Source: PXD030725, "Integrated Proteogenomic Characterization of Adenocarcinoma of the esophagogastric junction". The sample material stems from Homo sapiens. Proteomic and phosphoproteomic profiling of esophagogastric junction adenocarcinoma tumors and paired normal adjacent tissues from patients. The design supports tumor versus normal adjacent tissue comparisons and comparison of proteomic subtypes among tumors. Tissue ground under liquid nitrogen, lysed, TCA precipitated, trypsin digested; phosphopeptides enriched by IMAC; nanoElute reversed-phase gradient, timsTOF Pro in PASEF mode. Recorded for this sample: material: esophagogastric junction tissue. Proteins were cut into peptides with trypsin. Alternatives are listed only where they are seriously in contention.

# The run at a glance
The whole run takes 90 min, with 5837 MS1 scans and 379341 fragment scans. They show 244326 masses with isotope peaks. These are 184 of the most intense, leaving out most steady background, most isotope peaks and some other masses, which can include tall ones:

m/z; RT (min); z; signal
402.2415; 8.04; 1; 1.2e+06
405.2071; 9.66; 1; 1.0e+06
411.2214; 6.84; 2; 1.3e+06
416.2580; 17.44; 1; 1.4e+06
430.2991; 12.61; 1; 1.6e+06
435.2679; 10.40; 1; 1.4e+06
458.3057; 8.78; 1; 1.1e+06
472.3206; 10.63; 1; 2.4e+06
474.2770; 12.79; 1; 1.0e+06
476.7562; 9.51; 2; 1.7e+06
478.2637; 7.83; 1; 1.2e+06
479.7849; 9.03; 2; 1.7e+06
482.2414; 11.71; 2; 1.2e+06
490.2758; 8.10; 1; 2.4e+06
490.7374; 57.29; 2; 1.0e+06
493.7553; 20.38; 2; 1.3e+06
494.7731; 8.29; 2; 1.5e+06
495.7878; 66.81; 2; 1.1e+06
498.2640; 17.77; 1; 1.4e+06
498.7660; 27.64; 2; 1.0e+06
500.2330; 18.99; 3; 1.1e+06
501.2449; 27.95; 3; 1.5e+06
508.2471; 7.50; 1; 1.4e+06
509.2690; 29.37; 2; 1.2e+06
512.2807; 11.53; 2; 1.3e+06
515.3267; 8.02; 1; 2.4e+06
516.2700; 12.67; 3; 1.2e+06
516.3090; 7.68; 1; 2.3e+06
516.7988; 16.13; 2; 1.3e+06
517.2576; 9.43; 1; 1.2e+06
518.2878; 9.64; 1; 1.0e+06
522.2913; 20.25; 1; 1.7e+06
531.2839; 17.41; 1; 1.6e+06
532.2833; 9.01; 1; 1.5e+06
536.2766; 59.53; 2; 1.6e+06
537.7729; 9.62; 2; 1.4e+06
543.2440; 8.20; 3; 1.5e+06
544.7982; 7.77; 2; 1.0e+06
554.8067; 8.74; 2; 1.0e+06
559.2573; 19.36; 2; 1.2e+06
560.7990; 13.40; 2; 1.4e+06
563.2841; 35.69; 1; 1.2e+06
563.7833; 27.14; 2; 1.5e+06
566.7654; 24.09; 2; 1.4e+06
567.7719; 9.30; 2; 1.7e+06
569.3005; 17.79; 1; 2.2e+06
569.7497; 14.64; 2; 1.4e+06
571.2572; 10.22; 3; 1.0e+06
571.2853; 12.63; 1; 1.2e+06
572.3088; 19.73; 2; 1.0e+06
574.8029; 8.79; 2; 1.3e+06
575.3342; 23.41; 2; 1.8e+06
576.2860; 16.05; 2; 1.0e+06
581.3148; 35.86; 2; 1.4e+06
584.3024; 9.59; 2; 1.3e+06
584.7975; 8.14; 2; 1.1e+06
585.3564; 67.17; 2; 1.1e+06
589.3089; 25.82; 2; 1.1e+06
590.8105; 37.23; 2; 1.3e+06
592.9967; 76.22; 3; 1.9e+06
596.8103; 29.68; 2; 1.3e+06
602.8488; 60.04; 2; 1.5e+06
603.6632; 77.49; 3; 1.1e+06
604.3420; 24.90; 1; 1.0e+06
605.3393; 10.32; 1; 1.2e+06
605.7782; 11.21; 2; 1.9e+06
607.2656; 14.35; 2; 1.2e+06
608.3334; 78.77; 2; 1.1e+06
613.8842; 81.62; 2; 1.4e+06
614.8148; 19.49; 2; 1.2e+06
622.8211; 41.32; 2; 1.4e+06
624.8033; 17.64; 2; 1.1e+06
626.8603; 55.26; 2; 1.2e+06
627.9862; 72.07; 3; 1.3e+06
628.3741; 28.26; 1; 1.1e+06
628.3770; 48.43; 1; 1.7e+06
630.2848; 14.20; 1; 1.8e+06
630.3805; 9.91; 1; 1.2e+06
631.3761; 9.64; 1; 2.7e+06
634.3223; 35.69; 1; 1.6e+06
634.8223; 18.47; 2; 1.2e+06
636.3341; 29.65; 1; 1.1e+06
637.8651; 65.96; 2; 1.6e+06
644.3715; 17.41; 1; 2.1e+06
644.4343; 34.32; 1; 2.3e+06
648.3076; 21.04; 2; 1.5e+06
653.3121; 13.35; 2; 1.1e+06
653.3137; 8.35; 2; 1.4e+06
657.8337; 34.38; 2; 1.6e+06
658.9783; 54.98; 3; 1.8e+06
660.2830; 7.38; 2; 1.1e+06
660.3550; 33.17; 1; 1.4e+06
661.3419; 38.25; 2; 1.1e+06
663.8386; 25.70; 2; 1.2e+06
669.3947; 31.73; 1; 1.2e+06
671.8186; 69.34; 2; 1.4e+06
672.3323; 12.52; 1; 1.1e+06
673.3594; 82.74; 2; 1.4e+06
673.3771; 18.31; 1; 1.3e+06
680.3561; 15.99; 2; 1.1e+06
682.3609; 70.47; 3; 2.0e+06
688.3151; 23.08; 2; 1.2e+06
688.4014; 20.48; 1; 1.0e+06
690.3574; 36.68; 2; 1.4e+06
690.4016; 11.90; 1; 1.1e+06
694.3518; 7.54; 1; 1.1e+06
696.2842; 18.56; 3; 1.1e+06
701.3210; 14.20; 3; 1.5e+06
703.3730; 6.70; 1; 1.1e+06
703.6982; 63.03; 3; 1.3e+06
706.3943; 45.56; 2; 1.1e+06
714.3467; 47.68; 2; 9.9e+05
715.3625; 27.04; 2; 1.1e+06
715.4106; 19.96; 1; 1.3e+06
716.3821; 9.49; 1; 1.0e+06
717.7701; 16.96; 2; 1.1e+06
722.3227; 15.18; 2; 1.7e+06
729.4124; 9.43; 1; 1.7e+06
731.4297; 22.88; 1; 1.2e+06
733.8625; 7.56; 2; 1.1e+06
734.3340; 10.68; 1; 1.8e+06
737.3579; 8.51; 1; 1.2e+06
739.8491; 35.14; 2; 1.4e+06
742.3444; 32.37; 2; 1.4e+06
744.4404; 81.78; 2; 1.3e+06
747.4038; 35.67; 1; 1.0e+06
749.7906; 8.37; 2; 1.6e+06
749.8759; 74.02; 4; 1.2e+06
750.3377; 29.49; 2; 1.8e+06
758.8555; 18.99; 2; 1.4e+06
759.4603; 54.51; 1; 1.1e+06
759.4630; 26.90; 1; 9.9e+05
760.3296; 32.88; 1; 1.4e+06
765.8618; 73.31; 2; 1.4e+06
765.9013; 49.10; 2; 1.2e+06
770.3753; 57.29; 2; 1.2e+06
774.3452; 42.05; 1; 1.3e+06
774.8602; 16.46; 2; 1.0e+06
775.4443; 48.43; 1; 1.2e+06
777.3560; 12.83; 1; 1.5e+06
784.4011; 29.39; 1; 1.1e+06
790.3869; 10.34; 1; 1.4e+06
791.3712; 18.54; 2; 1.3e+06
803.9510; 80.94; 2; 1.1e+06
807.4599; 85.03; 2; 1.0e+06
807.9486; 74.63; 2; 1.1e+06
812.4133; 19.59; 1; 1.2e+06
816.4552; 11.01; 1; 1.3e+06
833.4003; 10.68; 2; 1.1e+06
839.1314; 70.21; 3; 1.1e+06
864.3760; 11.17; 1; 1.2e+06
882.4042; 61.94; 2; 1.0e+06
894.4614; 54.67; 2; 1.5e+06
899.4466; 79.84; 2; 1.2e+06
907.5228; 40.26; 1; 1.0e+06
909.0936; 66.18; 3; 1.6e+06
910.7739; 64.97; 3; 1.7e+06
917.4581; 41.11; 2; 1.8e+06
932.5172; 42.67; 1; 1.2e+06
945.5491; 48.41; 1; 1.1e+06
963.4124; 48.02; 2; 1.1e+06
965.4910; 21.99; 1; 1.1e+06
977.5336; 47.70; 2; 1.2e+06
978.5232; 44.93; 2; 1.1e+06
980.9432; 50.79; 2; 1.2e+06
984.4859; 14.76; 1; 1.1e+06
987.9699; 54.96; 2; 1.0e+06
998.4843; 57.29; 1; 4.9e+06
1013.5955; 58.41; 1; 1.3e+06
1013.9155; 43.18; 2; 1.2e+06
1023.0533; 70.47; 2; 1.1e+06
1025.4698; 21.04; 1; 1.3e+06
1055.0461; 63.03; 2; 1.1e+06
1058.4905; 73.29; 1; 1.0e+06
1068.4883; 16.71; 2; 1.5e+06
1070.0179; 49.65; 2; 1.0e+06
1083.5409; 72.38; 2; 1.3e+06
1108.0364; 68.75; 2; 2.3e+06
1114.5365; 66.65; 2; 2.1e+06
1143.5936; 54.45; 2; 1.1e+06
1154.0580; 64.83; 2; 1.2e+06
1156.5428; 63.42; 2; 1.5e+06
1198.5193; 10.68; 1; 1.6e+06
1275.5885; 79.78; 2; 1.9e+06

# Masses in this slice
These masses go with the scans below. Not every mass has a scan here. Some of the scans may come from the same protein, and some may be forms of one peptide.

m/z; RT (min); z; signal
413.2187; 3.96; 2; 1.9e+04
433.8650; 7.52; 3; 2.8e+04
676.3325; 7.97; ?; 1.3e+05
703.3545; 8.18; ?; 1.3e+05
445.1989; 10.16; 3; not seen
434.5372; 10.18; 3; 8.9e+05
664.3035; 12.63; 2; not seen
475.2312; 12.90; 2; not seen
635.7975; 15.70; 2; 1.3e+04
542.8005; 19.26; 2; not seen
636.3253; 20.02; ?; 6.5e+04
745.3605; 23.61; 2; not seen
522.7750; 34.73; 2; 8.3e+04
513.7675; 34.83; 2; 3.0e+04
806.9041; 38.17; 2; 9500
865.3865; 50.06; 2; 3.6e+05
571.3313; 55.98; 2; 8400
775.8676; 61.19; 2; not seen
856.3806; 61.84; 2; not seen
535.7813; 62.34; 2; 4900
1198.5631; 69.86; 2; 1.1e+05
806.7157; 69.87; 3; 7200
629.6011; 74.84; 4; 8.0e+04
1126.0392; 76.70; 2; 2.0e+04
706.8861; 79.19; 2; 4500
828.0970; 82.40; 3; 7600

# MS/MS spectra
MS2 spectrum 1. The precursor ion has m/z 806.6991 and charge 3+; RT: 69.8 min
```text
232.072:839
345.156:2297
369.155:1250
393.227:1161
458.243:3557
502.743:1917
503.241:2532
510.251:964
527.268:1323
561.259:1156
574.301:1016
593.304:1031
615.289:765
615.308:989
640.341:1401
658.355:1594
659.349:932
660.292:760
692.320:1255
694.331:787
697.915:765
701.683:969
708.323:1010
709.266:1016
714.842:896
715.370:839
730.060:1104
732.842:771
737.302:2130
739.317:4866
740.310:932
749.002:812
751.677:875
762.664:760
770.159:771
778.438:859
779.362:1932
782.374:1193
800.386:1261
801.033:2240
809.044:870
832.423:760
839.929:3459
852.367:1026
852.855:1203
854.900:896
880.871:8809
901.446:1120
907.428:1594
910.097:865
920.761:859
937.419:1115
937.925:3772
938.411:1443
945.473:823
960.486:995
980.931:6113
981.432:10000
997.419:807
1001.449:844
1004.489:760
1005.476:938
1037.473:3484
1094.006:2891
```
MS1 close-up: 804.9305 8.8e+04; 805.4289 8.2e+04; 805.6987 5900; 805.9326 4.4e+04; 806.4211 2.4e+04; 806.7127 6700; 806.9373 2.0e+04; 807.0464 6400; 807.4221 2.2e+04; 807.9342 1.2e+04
What each peak is:
393.227	y3
593.304	y5
779.362	y7
907.428	y8
1004.489	y9
502.743	y9++
852.367	y15++
880.871	y16++
937.419	y17++
980.931	y18++
1037.473	y19++
1094.006	y20++
232.072	b2
345.156	b3
458.243	b4
658.355	b6
715.370	b7
527.268	b5-H2O
640.341	b6-H2O
801.033	precursor-NH3+++
981.432	y18++ M+1
Suggested sequence: AC[Carbamidomethyl]LISLGYDIGNDPQGEAEFAR plus a sodium ion in place of a proton (+21.982 Da), site not determined (probable)

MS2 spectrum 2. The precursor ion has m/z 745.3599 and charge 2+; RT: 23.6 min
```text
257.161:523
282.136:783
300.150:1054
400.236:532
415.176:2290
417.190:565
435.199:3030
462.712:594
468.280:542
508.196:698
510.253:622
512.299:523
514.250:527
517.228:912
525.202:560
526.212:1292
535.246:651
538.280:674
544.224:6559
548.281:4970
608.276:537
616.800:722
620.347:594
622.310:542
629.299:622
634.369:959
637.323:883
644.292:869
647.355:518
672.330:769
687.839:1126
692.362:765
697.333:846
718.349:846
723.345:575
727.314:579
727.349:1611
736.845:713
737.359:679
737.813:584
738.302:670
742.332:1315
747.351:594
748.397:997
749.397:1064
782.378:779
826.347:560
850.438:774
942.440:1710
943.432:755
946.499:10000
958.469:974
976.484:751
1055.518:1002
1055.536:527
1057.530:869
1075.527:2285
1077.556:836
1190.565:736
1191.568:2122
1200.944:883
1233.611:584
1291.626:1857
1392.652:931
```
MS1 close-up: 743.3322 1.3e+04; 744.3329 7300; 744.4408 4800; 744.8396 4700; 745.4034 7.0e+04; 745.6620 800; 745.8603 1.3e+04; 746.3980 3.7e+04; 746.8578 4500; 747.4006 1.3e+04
What each peak is:
435.199	y3
548.281	y4
647.355	y5
748.397	y6
946.499	y8
1075.527	y9
538.280	y9++
1190.565	y10
1291.626	y11
1392.652	y12
300.150	b3
415.176	b4
544.224	b5
742.332	b7
942.440	b9
1055.518	b10
257.161	y2-H2O
417.190	y3-H2O
1057.530	y9-H2O
687.839	y12-H2O++
526.212	b5-H2O
736.845	precursor-NH3++
672.330	internal PTTVIC[Carbamidomethyl]
Suggested sequence: PTTDEPTTVIC[Carbamidomethyl]QK (confident)

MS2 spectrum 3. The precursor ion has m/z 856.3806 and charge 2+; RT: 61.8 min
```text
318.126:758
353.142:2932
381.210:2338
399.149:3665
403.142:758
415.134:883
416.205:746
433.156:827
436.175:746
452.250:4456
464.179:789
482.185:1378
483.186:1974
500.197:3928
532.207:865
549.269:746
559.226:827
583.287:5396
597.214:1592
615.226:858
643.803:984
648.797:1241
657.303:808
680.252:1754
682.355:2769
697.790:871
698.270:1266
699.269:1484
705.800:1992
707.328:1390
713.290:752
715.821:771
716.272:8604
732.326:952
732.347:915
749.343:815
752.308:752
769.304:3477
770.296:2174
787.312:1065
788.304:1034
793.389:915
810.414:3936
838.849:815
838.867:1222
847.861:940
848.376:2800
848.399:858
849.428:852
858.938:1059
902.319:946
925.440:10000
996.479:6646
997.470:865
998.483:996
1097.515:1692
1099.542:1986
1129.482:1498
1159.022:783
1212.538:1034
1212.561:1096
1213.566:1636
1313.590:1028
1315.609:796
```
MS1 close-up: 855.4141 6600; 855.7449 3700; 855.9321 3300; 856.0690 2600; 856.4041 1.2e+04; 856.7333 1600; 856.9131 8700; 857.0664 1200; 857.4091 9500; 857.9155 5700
What each peak is:
381.210	y3
452.250	y4
583.287	y5
682.355	y6
810.414	y7
925.440	y8
996.479	y9
1097.515	y10
549.269	y10++
1212.561	y11
1313.590	y12
657.303	y12++
399.149	b4
500.197	b5
615.226	b6
716.272	b7
787.312	b8
793.389	y7-NH3
648.797	y12-NH3++
482.185	b5-H2O
597.214	b6-H2O
698.270	b7-H2O
769.304	b8-H2O
847.861	precursor-NH3++
318.126	internal TDT
403.142	internal ADTD
433.156	internal DTDT
1213.566	y11 M+1
Suggested sequence: [Glu->pyro-Glu]-ETADTDTADQVMASFK (likely)

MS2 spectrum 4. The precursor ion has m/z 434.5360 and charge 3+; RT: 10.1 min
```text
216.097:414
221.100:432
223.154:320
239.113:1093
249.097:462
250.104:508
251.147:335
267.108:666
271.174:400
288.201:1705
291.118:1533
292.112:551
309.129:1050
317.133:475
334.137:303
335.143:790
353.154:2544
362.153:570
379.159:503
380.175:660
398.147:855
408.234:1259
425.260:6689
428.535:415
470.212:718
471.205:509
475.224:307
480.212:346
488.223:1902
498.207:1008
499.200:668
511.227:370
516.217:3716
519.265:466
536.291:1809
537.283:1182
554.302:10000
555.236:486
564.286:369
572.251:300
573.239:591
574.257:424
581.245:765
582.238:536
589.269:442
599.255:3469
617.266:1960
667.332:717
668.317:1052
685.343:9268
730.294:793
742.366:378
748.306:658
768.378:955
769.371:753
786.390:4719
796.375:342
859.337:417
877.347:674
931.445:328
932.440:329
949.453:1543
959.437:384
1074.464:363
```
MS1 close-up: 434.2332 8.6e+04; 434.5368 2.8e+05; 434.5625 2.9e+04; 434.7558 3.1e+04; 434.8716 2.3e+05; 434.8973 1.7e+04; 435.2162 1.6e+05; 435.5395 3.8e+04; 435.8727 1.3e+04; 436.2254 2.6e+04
What each peak is:
288.201	y2
425.260	y3
554.302	y4
685.343	y5
786.390	y6
949.453	y7
239.113	b2
353.154	b3
516.217	b4
617.266	b5
748.306	b6
877.347	b7
271.174	y2-NH3
408.234	y3-NH3
536.291	y4-H2O
667.332	y5-H2O
668.317	y5-NH3
768.378	y6-H2O
931.445	y7-H2O
574.257	y9-NH3++
221.100	b2-H2O
335.143	b3-H2O
498.207	b4-H2O
599.255	b5-H2O
730.294	b6-H2O
859.337	b7-H2O
488.223	a4
589.269	a5
428.535	precursor-H2O+++
216.097	internal TN
249.097	internal EH-H2O
267.108	internal EH
379.159	internal TNY
398.147	internal MEH
Suggested sequence: HTNYTMEHIR (confident)

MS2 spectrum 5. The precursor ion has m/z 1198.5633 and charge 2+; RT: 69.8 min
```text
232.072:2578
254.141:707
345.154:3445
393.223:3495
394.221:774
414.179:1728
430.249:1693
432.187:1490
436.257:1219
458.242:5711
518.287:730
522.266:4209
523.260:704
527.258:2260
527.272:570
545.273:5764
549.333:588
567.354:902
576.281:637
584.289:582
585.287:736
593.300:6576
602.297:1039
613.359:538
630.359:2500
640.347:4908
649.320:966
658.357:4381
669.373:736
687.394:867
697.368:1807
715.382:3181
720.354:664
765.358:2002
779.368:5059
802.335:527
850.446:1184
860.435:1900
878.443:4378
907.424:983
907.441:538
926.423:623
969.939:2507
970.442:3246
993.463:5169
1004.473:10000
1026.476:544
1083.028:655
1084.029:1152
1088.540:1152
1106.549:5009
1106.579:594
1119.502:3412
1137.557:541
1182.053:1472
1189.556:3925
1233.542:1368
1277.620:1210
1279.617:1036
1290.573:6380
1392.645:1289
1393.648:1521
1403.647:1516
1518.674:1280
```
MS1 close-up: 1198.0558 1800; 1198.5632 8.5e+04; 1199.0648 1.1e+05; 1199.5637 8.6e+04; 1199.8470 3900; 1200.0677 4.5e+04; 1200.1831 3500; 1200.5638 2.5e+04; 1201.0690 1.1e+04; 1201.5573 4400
Against scan 1, the neutral mass is about 21.96 Da lighter. Recurring here: scan 1's b4, b6, b7, y3, y5, y7, y8 and y9. Moved by the same mass, divided by the ion's charge: that scan's y17++ to 926.423, y18++ to 969.939, y19++ to 1026.476, y20++ to 1083.028.
What each peak is:
393.223	y3
522.266	y4
593.300	y5
779.368	y7
907.424	y8
1004.473	y9
1119.502	y10
1233.542	y11
1290.573	y12
1403.647	y13
1518.674	y14
926.423	y17++
969.939	y18++
1026.476	y19++
1083.028	y20++
232.072	b2
345.154	b3
458.242	b4
545.273	b5
658.357	b6
715.382	b7
878.443	b8
993.463	b9
1106.549	b10
1277.620	b12
1392.645	b13
576.281	y5-NH3
527.258	b5-H2O
640.347	b6-H2O
697.368	b7-H2O
860.435	b8-H2O
1088.540	b10-H2O
430.249	a4
630.359	a6
850.446	a8
1189.556	precursor-H2O++
970.442	y18++ M+1
1393.648	b13 M+1
Suggested sequence: AC[Carbamidomethyl]LISLGYDIGNDPQGEAEFAR (confident)

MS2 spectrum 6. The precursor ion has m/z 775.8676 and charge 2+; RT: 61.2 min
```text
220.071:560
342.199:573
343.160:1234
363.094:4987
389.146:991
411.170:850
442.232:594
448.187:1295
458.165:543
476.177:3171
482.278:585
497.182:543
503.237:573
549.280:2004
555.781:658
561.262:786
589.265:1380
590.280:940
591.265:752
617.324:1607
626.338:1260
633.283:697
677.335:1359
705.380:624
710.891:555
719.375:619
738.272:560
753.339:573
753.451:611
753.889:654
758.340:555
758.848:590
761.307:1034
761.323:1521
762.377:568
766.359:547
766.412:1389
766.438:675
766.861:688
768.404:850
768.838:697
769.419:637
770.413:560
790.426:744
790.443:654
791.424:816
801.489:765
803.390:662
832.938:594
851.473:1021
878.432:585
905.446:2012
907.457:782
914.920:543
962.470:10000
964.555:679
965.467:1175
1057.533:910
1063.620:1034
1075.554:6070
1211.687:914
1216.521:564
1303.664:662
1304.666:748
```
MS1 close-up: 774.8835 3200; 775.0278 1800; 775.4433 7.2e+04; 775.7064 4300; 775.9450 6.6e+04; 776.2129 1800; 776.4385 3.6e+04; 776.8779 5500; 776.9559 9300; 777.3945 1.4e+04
What each peak is:
549.280	y4
677.335	y5
790.426	y6
905.446	y7
962.470	y8
1075.554	y9
1303.664	y11
363.094	b3
476.177	b4
589.265	b5
761.307	b7
1057.533	y9-H2O
458.165	b4-H2O
220.071	a2
448.187	a4
766.861	precursor-H2O++
342.199	internal DLL
389.146	internal C[Carbamidomethyl]DL
1304.666	y11 M+1
Suggested sequence: SC[Carbamidomethyl]DLLGDIQTC[Carbamidomethyl]IR (confident)

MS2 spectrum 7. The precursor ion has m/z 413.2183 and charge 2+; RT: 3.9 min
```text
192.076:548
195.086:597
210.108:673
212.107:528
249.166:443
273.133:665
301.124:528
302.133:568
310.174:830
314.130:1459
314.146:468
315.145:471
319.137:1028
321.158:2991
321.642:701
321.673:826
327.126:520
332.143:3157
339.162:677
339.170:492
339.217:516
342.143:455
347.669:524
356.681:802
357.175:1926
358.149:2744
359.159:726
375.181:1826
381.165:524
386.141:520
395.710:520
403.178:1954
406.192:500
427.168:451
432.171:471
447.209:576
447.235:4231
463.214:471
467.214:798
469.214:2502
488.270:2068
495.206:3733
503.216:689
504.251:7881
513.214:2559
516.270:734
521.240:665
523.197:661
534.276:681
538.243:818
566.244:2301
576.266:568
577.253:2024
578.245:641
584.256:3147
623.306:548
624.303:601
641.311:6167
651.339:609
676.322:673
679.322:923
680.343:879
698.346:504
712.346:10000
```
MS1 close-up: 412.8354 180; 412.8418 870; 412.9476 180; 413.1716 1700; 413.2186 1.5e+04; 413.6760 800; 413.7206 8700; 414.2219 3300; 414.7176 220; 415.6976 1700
What each peak is:
310.174	y2
447.235	y3
504.251	y4
641.311	y5
321.158	y5++
712.346	y6
356.681	y6++
516.270	b5
679.322	b6
488.270	a5
332.143	internal HGH
358.149	internal GHY
403.178	internal AHGH
495.206	internal HGHY
Suggested sequence: IAHGHYK (confident)

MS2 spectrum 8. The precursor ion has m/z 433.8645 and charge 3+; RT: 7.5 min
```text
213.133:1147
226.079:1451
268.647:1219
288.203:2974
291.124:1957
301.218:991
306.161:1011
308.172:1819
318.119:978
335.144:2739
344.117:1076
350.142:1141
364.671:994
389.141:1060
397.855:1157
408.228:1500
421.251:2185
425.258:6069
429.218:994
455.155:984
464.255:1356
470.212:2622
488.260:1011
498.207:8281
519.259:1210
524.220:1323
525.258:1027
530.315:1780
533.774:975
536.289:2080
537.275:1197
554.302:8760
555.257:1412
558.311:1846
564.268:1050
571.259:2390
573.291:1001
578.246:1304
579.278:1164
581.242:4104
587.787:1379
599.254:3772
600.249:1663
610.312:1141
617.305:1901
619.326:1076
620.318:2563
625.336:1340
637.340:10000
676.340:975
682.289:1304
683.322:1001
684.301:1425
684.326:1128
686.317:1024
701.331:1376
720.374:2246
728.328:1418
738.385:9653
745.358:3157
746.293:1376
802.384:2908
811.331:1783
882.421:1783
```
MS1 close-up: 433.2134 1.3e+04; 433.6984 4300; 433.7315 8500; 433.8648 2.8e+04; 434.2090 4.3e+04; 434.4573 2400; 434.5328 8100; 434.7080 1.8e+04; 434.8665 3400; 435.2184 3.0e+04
Compared with scan 4, this peptide measures about 2.01 Da lighter. Shared peaks include scan 4's y2, y3 and y4. Shifted by that mass: that scan's b6 to 746.293.
What each peak is:
288.203	y2
425.258	y3
213.133	y3++
554.302	y4
701.331	y5
802.384	y6
335.144	b3
498.207	b4
599.254	b5
746.293	b6
408.228	y3-NH3
536.289	y4-H2O
537.275	y4-NH3
268.647	y4-H2O++
637.340	y5-CH4SO
683.322	y5-H2O
684.301	y5-NH3
738.385	y6-CH4SO
318.119	b3-NH3
581.242	b5-H2O
291.124	b5-H2O++
682.289	b6-CH4SO
811.331	b7-CH4SO
470.212	a4
571.259	a5
Suggested sequence: HT[Dehydrated]NYTM[Oxidation]EHIR (probable)

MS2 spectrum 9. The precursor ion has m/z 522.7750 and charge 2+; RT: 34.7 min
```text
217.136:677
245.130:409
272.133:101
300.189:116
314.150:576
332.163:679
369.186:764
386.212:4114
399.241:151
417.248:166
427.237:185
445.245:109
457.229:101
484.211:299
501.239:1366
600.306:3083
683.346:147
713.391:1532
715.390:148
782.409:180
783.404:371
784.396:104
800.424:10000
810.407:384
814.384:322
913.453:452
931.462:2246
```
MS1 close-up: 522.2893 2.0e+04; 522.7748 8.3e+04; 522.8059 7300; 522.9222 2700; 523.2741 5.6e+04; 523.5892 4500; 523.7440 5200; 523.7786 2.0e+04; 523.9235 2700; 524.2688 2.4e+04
What each peak is:
386.212	y3
501.239	y4
600.306	y5
713.391	y6
800.424	y7
931.462	y8
245.130	b2
332.163	b3
445.245	b4
272.133	y2-NH3
369.186	y3-NH3
484.211	y4-NH3
782.409	y7-H2O
913.453	y8-H2O
457.229	y8-H2O++
314.150	b3-H2O
427.237	b4-H2O
217.136	a2
417.248	a4
300.189	internal SIV
Suggested sequence: IMSIVDPNR (confident)

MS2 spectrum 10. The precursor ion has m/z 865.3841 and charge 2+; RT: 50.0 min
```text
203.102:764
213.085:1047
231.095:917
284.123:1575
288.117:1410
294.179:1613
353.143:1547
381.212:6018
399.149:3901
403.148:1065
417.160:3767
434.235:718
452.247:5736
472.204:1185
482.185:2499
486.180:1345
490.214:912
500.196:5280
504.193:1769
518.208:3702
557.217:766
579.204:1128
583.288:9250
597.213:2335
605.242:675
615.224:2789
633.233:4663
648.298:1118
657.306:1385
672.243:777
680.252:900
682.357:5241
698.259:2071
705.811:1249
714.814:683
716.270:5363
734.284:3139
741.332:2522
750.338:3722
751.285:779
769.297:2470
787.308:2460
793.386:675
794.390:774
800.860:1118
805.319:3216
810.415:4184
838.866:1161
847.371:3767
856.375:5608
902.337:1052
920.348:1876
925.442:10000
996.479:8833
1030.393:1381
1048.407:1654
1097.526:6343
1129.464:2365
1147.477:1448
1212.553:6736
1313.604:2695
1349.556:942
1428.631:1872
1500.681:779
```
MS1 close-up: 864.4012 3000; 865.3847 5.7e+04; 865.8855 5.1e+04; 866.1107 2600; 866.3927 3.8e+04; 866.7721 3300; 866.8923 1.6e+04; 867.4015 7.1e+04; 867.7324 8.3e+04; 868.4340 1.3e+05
What each peak is:
294.179	y2
381.212	y3
452.247	y4
583.288	y5
682.357	y6
810.415	y7
925.442	y8
996.479	y9
1097.526	y10
1212.553	y11
1313.604	y12
657.306	y12++
1428.631	y13
714.814	y13++
750.338	y14++
800.860	y15++
231.095	b2
417.160	b4
518.208	b5
633.233	b6
734.284	b7
805.319	b8
920.348	b9
1048.407	b10
1147.477	b11
1349.556	b13
434.235	y4-H2O
793.386	y7-NH3
648.298	y12-H2O++
705.811	y13-H2O++
741.332	y14-H2O++
213.085	b2-H2O
284.123	b3-H2O
399.149	b4-H2O
500.196	b5-H2O
615.224	b6-H2O
716.270	b7-H2O
787.308	b8-H2O
902.337	b9-H2O
1030.393	b10-H2O
1129.464	b11-H2O
203.102	a2
490.214	a5
605.242	a6
856.375	precursor-H2O++
288.117	internal TAD
403.148	internal ADTD
Suggested sequence: ETADTDTADQVMASFK (confident)

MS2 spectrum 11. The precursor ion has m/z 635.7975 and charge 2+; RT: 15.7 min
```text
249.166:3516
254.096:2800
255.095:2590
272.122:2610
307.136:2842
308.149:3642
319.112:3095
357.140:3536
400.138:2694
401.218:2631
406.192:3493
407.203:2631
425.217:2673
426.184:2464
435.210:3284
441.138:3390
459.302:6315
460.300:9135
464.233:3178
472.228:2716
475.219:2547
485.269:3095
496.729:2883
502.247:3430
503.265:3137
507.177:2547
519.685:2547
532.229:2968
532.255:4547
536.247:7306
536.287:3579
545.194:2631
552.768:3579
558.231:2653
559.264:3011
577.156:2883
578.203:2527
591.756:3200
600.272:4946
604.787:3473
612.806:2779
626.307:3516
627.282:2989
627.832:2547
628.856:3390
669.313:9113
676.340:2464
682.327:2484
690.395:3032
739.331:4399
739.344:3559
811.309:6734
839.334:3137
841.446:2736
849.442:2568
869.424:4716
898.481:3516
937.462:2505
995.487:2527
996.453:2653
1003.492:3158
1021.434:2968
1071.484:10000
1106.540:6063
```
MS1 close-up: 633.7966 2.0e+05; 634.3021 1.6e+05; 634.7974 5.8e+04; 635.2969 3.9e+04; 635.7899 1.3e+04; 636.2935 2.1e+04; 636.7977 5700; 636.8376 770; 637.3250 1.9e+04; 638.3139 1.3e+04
What each peak is:
401.218	y3
532.255	y4
669.313	y5
869.424	y7
435.210	y7++
1071.484	y9
536.247	y9++
600.272	y10++
739.331	b7
591.756	y10-NH3++
475.219	b9-H2O++
627.282	precursor-NH3++
Suggested sequence: AQDSSLHMPER (confident)

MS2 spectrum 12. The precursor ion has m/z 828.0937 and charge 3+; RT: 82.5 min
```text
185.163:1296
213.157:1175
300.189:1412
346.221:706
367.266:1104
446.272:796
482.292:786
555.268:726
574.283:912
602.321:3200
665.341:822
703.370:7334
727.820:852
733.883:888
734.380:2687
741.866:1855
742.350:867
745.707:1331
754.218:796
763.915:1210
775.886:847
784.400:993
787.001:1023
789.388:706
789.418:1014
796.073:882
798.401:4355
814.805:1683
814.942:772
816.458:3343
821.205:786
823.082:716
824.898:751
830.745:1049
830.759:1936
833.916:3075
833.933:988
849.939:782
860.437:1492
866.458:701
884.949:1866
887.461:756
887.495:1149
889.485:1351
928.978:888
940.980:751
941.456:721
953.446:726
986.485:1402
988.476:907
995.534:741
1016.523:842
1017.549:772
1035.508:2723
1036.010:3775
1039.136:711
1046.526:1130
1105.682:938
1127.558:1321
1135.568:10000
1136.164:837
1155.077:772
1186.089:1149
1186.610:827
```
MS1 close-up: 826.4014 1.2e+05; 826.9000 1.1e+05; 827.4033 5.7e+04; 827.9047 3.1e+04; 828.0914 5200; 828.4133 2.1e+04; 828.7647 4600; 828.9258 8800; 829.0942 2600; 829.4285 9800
What each peak is:
602.321	y5
703.370	y6
816.458	y7
887.495	y8
1016.523	y9
884.949	y15++
1035.508	y18++
1135.568	y20++
213.157	b2
300.189	b3
733.883	b13++
798.401	b14++
833.916	b15++
940.980	b17++
1127.558	y10-H2O
789.388	b14-H2O++
185.163	a2
1036.010	y18++ M+1
Suggested sequence: LVSIVDSLHLEMEEALTEQVAR (probable)

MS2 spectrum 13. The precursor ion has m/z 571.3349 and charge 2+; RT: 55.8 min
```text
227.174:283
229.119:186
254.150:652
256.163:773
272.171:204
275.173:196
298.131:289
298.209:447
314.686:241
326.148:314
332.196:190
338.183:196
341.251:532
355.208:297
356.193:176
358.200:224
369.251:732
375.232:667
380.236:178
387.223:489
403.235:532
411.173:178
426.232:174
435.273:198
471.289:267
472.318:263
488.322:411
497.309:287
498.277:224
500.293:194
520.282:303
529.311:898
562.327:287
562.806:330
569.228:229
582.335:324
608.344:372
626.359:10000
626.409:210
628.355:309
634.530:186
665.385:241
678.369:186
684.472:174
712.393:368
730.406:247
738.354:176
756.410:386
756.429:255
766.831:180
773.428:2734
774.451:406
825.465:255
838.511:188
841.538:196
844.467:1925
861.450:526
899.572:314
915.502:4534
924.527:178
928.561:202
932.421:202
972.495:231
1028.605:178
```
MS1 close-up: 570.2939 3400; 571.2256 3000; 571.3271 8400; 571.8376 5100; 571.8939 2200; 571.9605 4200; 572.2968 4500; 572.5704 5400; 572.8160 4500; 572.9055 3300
What each peak is:
272.171	y2
529.311	y5
626.359	y6
773.428	y7
387.223	y7++
844.467	y8
915.502	y9
1028.605	y10
227.174	b2
298.209	b3
369.251	b4
355.208	y3-H2O
356.193	y3-NH3
608.344	y6-H2O
756.410	y7-NH3
562.327	precursor-H2O++
254.150	internal PGV
256.163	internal LAA
403.235	internal LAAF
Suggested sequence: LLAAFPGVTPR (confident)

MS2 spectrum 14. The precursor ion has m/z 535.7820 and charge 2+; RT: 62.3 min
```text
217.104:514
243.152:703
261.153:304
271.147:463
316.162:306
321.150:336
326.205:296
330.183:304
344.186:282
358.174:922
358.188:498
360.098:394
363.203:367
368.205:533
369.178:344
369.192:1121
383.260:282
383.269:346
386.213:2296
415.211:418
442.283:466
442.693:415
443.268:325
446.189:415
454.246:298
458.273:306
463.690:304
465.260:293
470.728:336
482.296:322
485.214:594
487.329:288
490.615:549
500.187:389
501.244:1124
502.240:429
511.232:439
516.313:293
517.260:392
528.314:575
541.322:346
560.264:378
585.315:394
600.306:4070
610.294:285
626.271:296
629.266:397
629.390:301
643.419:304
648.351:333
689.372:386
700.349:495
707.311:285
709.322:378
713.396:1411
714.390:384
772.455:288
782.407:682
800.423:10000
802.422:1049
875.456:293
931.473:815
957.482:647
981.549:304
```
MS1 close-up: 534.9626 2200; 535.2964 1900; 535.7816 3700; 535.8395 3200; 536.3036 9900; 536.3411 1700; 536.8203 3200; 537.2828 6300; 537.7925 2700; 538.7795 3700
Compared with scan 9, this peptide measures about 26.01 Da heavier. The peaks in common include that scan's y3, y4, y5, y6, y7 and y8. Shifted by that mass: scan 9's b2 to 271.147, b3 to 358.174.
What each peak is:
386.213	y3
501.244	y4
600.306	y5
713.396	y6
800.423	y7
931.473	y8
271.147	b2
358.174	b3
782.407	b7
368.205	y3-H2O
369.192	y3-NH3
243.152	a2
330.183	a3
Suggested sequence: [Delta:H(2)C(2)]-IMSIVDPNR (probable)

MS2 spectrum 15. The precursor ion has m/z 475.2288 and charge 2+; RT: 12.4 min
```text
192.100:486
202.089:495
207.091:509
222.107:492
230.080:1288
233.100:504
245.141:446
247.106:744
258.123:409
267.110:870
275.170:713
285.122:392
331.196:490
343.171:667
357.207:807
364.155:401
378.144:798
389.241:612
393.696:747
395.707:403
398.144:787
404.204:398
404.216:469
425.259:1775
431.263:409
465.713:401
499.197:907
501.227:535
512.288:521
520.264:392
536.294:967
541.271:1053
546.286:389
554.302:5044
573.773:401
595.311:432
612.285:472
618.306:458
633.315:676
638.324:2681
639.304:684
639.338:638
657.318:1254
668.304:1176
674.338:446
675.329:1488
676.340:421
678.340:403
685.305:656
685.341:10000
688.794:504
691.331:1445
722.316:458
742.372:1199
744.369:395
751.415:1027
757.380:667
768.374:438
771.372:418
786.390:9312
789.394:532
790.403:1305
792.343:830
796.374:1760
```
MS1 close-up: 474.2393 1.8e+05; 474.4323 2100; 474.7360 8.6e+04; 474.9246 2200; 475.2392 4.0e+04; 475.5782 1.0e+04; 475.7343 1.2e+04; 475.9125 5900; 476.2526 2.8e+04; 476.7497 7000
Compared with scan 4, the neutral mass is about 352.14 Da lighter. Shared peaks include scan 4's y3, y4, y5 and y6.
What each peak is:
425.259	y3
554.302	y4
685.341	y5
343.171	y5++
786.390	y6
393.696	y6++
536.294	y4-H2O
668.304	y5-NH3
768.374	y6-H2O
247.106	b2-H2O
378.144	b3-H2O
398.144	internal MEH
499.197	internal TMEH
Suggested sequence: YTMEHIR (probable)

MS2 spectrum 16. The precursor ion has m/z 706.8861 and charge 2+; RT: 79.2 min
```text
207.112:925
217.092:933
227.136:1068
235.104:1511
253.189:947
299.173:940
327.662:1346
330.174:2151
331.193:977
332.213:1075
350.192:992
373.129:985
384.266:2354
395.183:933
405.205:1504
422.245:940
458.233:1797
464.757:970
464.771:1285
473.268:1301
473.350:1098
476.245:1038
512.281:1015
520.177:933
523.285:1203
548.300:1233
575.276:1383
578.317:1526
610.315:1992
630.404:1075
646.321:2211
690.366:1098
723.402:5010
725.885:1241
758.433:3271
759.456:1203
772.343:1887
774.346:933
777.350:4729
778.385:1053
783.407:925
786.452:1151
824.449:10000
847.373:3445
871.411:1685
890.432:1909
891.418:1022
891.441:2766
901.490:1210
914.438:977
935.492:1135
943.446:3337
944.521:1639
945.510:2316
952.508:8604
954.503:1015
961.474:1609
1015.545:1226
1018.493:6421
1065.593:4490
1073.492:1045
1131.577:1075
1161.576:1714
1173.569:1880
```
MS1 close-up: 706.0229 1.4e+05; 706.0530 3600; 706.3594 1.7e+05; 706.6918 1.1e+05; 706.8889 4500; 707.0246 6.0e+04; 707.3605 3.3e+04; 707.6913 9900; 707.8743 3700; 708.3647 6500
What each peak is:
523.285	y4
610.315	y5
723.402	y6
824.449	y7
952.508	y8
1065.593	y9
235.104	b2
207.112	a2
Suggested sequence: FSLLQTLSTQFK (confident)

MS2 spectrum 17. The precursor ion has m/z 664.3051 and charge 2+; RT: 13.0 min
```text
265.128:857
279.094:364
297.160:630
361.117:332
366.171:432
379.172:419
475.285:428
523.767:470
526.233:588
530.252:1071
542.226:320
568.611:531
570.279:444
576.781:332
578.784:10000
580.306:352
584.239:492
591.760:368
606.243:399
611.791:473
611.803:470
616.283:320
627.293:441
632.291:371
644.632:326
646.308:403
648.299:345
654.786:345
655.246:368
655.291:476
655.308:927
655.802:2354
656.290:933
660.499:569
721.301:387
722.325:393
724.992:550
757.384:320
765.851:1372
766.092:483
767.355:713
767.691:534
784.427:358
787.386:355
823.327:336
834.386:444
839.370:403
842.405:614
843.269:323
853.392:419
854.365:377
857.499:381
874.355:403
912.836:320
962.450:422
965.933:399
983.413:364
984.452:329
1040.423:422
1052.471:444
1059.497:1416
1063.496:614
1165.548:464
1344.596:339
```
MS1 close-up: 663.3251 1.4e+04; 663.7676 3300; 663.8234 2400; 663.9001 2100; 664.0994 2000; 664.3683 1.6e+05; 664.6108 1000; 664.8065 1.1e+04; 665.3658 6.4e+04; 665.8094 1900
What each peak is: no assignments
Suggested sequence: no confident match

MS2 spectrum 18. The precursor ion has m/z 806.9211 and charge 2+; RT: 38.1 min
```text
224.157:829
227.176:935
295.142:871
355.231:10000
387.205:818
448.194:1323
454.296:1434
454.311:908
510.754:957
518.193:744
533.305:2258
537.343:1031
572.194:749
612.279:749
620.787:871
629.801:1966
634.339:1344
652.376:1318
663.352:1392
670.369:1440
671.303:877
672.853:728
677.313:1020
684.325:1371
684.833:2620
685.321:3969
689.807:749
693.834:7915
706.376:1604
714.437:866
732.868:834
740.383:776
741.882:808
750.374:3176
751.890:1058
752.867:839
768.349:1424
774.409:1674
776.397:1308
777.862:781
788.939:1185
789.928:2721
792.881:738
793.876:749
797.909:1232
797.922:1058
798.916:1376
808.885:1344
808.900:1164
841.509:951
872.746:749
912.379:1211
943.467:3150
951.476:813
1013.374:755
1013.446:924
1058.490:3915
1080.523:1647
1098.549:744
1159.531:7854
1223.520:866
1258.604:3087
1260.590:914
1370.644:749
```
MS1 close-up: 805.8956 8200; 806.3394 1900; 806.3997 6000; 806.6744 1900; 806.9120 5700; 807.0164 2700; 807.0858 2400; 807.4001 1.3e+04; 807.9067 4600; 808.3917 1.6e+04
What each peak is:
533.305	y4
943.467	y8
1058.490	y9
1159.531	y10
1258.604	y11
629.801	y11++
693.834	y12++
750.374	y13++
227.176	b2
355.231	b3
454.296	b4
670.369	b6
951.476	b9
1080.523	b10
684.325	b12++
620.787	y11-H2O++
684.833	y12-H2O++
685.321	y12-NH3++
537.343	b5-H2O
652.376	b6-H2O
797.909	precursor-H2O++
Suggested sequence: IIQVTDGSHEWTVK (confident)

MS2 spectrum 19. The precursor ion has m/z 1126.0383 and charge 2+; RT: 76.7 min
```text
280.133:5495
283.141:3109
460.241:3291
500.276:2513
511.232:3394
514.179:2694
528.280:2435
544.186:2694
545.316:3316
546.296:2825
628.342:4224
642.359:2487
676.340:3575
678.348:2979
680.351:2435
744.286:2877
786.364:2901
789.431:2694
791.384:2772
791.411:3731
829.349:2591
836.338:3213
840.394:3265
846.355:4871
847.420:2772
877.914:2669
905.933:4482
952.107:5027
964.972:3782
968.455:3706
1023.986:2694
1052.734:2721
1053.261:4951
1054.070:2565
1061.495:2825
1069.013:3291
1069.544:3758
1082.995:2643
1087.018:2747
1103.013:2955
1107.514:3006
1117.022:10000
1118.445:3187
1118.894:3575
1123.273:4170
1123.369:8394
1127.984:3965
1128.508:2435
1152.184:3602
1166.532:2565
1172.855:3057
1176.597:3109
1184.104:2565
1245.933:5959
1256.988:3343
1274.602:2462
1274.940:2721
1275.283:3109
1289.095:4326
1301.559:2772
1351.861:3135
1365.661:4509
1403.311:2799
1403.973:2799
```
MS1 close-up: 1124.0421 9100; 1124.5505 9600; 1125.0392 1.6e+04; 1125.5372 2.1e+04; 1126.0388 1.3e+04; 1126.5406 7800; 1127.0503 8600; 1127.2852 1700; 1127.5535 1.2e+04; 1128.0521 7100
What each peak is: no assignments
Suggested sequence: unknown

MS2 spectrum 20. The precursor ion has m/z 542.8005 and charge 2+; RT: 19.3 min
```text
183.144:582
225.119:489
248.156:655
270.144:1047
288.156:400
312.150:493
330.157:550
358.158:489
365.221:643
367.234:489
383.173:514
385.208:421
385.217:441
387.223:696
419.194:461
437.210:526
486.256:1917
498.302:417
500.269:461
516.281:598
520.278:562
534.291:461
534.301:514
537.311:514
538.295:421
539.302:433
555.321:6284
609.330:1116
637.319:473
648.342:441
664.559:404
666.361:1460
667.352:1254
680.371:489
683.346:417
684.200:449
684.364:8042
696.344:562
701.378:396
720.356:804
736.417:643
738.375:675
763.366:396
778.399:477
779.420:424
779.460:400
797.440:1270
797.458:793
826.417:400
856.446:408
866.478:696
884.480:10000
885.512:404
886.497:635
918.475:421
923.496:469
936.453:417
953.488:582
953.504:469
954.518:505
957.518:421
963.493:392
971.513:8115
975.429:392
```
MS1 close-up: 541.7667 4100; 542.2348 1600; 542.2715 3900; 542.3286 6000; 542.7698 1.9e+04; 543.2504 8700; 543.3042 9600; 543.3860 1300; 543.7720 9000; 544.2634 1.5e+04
What each peak is:
248.156	y2
385.217	y3
498.302	y4
555.321	y5
684.364	y6
797.458	y7
884.480	y8
971.513	y9
486.256	y9++
288.156	b3
537.311	y5-H2O
538.295	y5-NH3
666.361	y6-H2O
866.478	y8-H2O
953.504	y9-H2O
270.144	b3-H2O
534.291	precursor-NH3++
437.210	internal EGLH
Suggested sequence: LSSLEGLHTK (confident)

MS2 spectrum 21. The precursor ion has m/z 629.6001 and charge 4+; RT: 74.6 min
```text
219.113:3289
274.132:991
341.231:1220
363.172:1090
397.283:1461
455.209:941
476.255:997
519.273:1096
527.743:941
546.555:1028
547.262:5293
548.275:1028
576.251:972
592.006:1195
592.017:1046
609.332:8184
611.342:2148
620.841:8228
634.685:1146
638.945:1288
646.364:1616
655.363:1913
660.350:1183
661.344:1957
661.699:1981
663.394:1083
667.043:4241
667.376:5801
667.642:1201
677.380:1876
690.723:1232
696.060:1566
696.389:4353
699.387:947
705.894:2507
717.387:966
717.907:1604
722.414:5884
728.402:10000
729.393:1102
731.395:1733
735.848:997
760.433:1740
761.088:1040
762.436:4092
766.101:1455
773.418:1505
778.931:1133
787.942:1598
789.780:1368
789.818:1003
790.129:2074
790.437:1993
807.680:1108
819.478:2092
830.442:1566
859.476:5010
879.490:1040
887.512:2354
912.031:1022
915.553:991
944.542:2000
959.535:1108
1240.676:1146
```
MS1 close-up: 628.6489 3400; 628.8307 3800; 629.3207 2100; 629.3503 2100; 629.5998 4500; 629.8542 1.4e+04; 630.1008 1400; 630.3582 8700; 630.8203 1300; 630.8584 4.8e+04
What each peak is:
609.332	y5
722.414	y6
859.476	y7
1240.676	y11
620.841	y11++
677.380	y12++
705.894	y13++
762.436	y14++
887.512	y16++
592.006	y16+++
634.685	y17+++
667.043	y18+++
696.060	y19+++
728.402	y20+++
546.555	y20++++
766.101	y21+++
789.780	y22+++
219.113	b2
547.262	internal PSPQH
646.364	internal PQHILG
667.376	y18+++ M+1
696.389	y19+++ M+1
Suggested sequence: FALPSPQHILGLPVGQHIYLSAR via the M+1 peak (probable)

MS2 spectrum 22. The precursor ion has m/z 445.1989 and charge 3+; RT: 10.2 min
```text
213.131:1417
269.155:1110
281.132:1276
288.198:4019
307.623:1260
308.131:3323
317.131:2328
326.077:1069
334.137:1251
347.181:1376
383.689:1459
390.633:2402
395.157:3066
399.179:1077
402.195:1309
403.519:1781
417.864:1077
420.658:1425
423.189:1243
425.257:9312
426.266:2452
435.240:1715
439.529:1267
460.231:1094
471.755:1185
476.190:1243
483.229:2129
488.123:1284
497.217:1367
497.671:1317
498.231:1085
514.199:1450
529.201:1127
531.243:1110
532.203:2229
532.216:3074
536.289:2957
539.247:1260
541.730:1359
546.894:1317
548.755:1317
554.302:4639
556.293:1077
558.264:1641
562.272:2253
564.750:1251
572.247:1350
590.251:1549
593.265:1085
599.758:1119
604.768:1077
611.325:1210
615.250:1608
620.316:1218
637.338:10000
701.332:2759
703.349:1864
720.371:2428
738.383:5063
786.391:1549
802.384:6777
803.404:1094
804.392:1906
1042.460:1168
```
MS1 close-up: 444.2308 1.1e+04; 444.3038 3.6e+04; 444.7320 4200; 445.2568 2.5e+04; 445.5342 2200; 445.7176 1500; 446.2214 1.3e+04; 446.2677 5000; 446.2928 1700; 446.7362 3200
Relative to scan 4, this peptide measures about 31.99 Da heavier. Shared peaks include that scan's y2, y3 and y4.
What each peak is:
288.198	y2
425.257	y3
213.131	y3++
554.302	y4
701.332	y5
802.384	y6
483.229	y7++
532.216	b4
317.131	b5++
536.289	y4-H2O
637.338	y5-CH4SO
738.383	y6-CH4SO
531.243	y8-H2O++
514.199	b4-H2O
615.250	b5-H2O
308.131	b5-H2O++
439.529	precursor-NH3+++
Suggested sequence: H[Oxidation]TNYTM[Oxidation]EHIR (likely)

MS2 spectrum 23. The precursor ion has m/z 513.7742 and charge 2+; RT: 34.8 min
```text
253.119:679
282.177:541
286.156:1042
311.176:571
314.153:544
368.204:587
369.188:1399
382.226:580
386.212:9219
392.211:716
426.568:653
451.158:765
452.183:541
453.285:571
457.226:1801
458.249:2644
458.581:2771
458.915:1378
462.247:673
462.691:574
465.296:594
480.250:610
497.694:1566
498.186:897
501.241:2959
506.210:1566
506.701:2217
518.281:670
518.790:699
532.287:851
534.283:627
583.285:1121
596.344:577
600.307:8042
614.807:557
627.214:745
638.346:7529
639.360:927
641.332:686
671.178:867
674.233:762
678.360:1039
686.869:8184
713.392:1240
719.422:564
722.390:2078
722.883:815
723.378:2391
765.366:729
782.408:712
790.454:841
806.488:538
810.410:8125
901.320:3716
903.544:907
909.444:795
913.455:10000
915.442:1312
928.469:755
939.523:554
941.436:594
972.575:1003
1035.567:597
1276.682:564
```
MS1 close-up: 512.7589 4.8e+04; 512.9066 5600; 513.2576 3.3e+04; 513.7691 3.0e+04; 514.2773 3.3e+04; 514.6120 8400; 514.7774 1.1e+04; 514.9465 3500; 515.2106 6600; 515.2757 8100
Against scan 9, this peptide measures about 18.00 Da lighter. Shared peaks include scan 9's y3, y4, y5 and y6. Shifted by that mass: scan 9's b3 to 314.153, y7 to 782.408, y8 to 913.455.
What each peak is:
386.212	y3
501.241	y4
600.307	y5
713.392	y6
782.408	y7
913.455	y8
457.226	y8++
314.153	b3
641.332	b6
368.204	y3-H2O
369.188	y3-NH3
583.285	y5-NH3
286.156	a3
Suggested sequence: IMS[Dehydrated]IVDPNR (probable)

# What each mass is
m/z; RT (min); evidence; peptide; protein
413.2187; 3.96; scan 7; IAHGHYK; C4BPA
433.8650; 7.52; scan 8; HT[Dehydrated]NYTM[Oxidation]EHIR; ACTN1 (or a close relative)
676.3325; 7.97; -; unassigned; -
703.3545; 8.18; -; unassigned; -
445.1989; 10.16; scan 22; H[Oxidation]TNYTM[Oxidation]EHIR (uncertain); ACTN1 (or a close relative), if the peptide is right
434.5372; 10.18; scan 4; HTNYTMEHIR; ACTN1 (or a close relative)
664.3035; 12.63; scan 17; unassigned; -
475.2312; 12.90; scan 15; YTMEHIR; ACTN1 (or a close relative)
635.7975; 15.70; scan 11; AQDSSLHMPER; MYBBP1A
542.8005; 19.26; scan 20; LSSLEGLHTK; NISCH
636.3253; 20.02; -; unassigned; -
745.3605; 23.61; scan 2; PTTDEPTTVIC[Carbamidomethyl]QK; C4BPA
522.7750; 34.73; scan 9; IMSIVDPNR; ACTN1
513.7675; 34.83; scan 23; IMS[Dehydrated]IVDPNR; ACTN1
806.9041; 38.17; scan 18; IIQVTDGSHEWTVK; NISCH
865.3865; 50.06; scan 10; ETADTDTADQVMASFK; ACTN1
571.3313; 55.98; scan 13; LLAAFPGVTPR; NISCH
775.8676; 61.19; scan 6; SC[Carbamidomethyl]DLLGDIQTC[Carbamidomethyl]IR; MYBBP1A
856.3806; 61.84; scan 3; [Glu->pyro-Glu]-ETADTDTADQVMASFK (uncertain); ACTN1, if the peptide is right
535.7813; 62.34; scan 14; [Delta:H(2)C(2)]-IMSIVDPNR; ACTN1
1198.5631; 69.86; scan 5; AC[Carbamidomethyl]LISLGYDIGNDPQGEAEFAR; ACTN1
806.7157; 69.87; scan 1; AC[Carbamidomethyl]LISLGYDIGNDPQGEAEFAR + a sodium ion in place of a proton (+21.982 Da) (site open); ACTN1
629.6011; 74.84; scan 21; FALPSPQHILGLPVGQHIYLSAR via the M+1 peak; CYB5R3
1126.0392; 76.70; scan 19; unassigned; -
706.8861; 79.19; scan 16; FSLLQTLSTQFK; MYBBP1A
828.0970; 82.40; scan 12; LVSIVDSLHLEMEEALTEQVAR; MYBBP1A

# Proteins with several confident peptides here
- Scans 1, 4, 5, 8, 9, 10, 14, 15 and 23: 5 peptides of Alpha-actinin-1 (ACTN1, P12814). These scans cover residues 705-714, 773-803 and 819-834 of its 892 residues. 2 of the peptides could also come from a close relative. Scans 3 and 22 may belong here too.
- Scans 2 and 7: 2 peptides of C4b-binding protein alpha chain (C4BPA, P04003). These scans cover residues 338-350 and 432-438 of its 597 residues.
- Scans 6, 11, 12 and 16: 4 peptides of Myb-binding protein 1A (MYBBP1A, Q9BQG0). These scans cover residues 433-443, 456-477, 518-529 and 613-625 of its 1328 residues.
- Scans 13, 18 and 20: 3 peptides of Nischarin (NISCH, Q9Y2I1). These scans cover residues 34-47, 99-109 and 344-353 of its 1504 residues.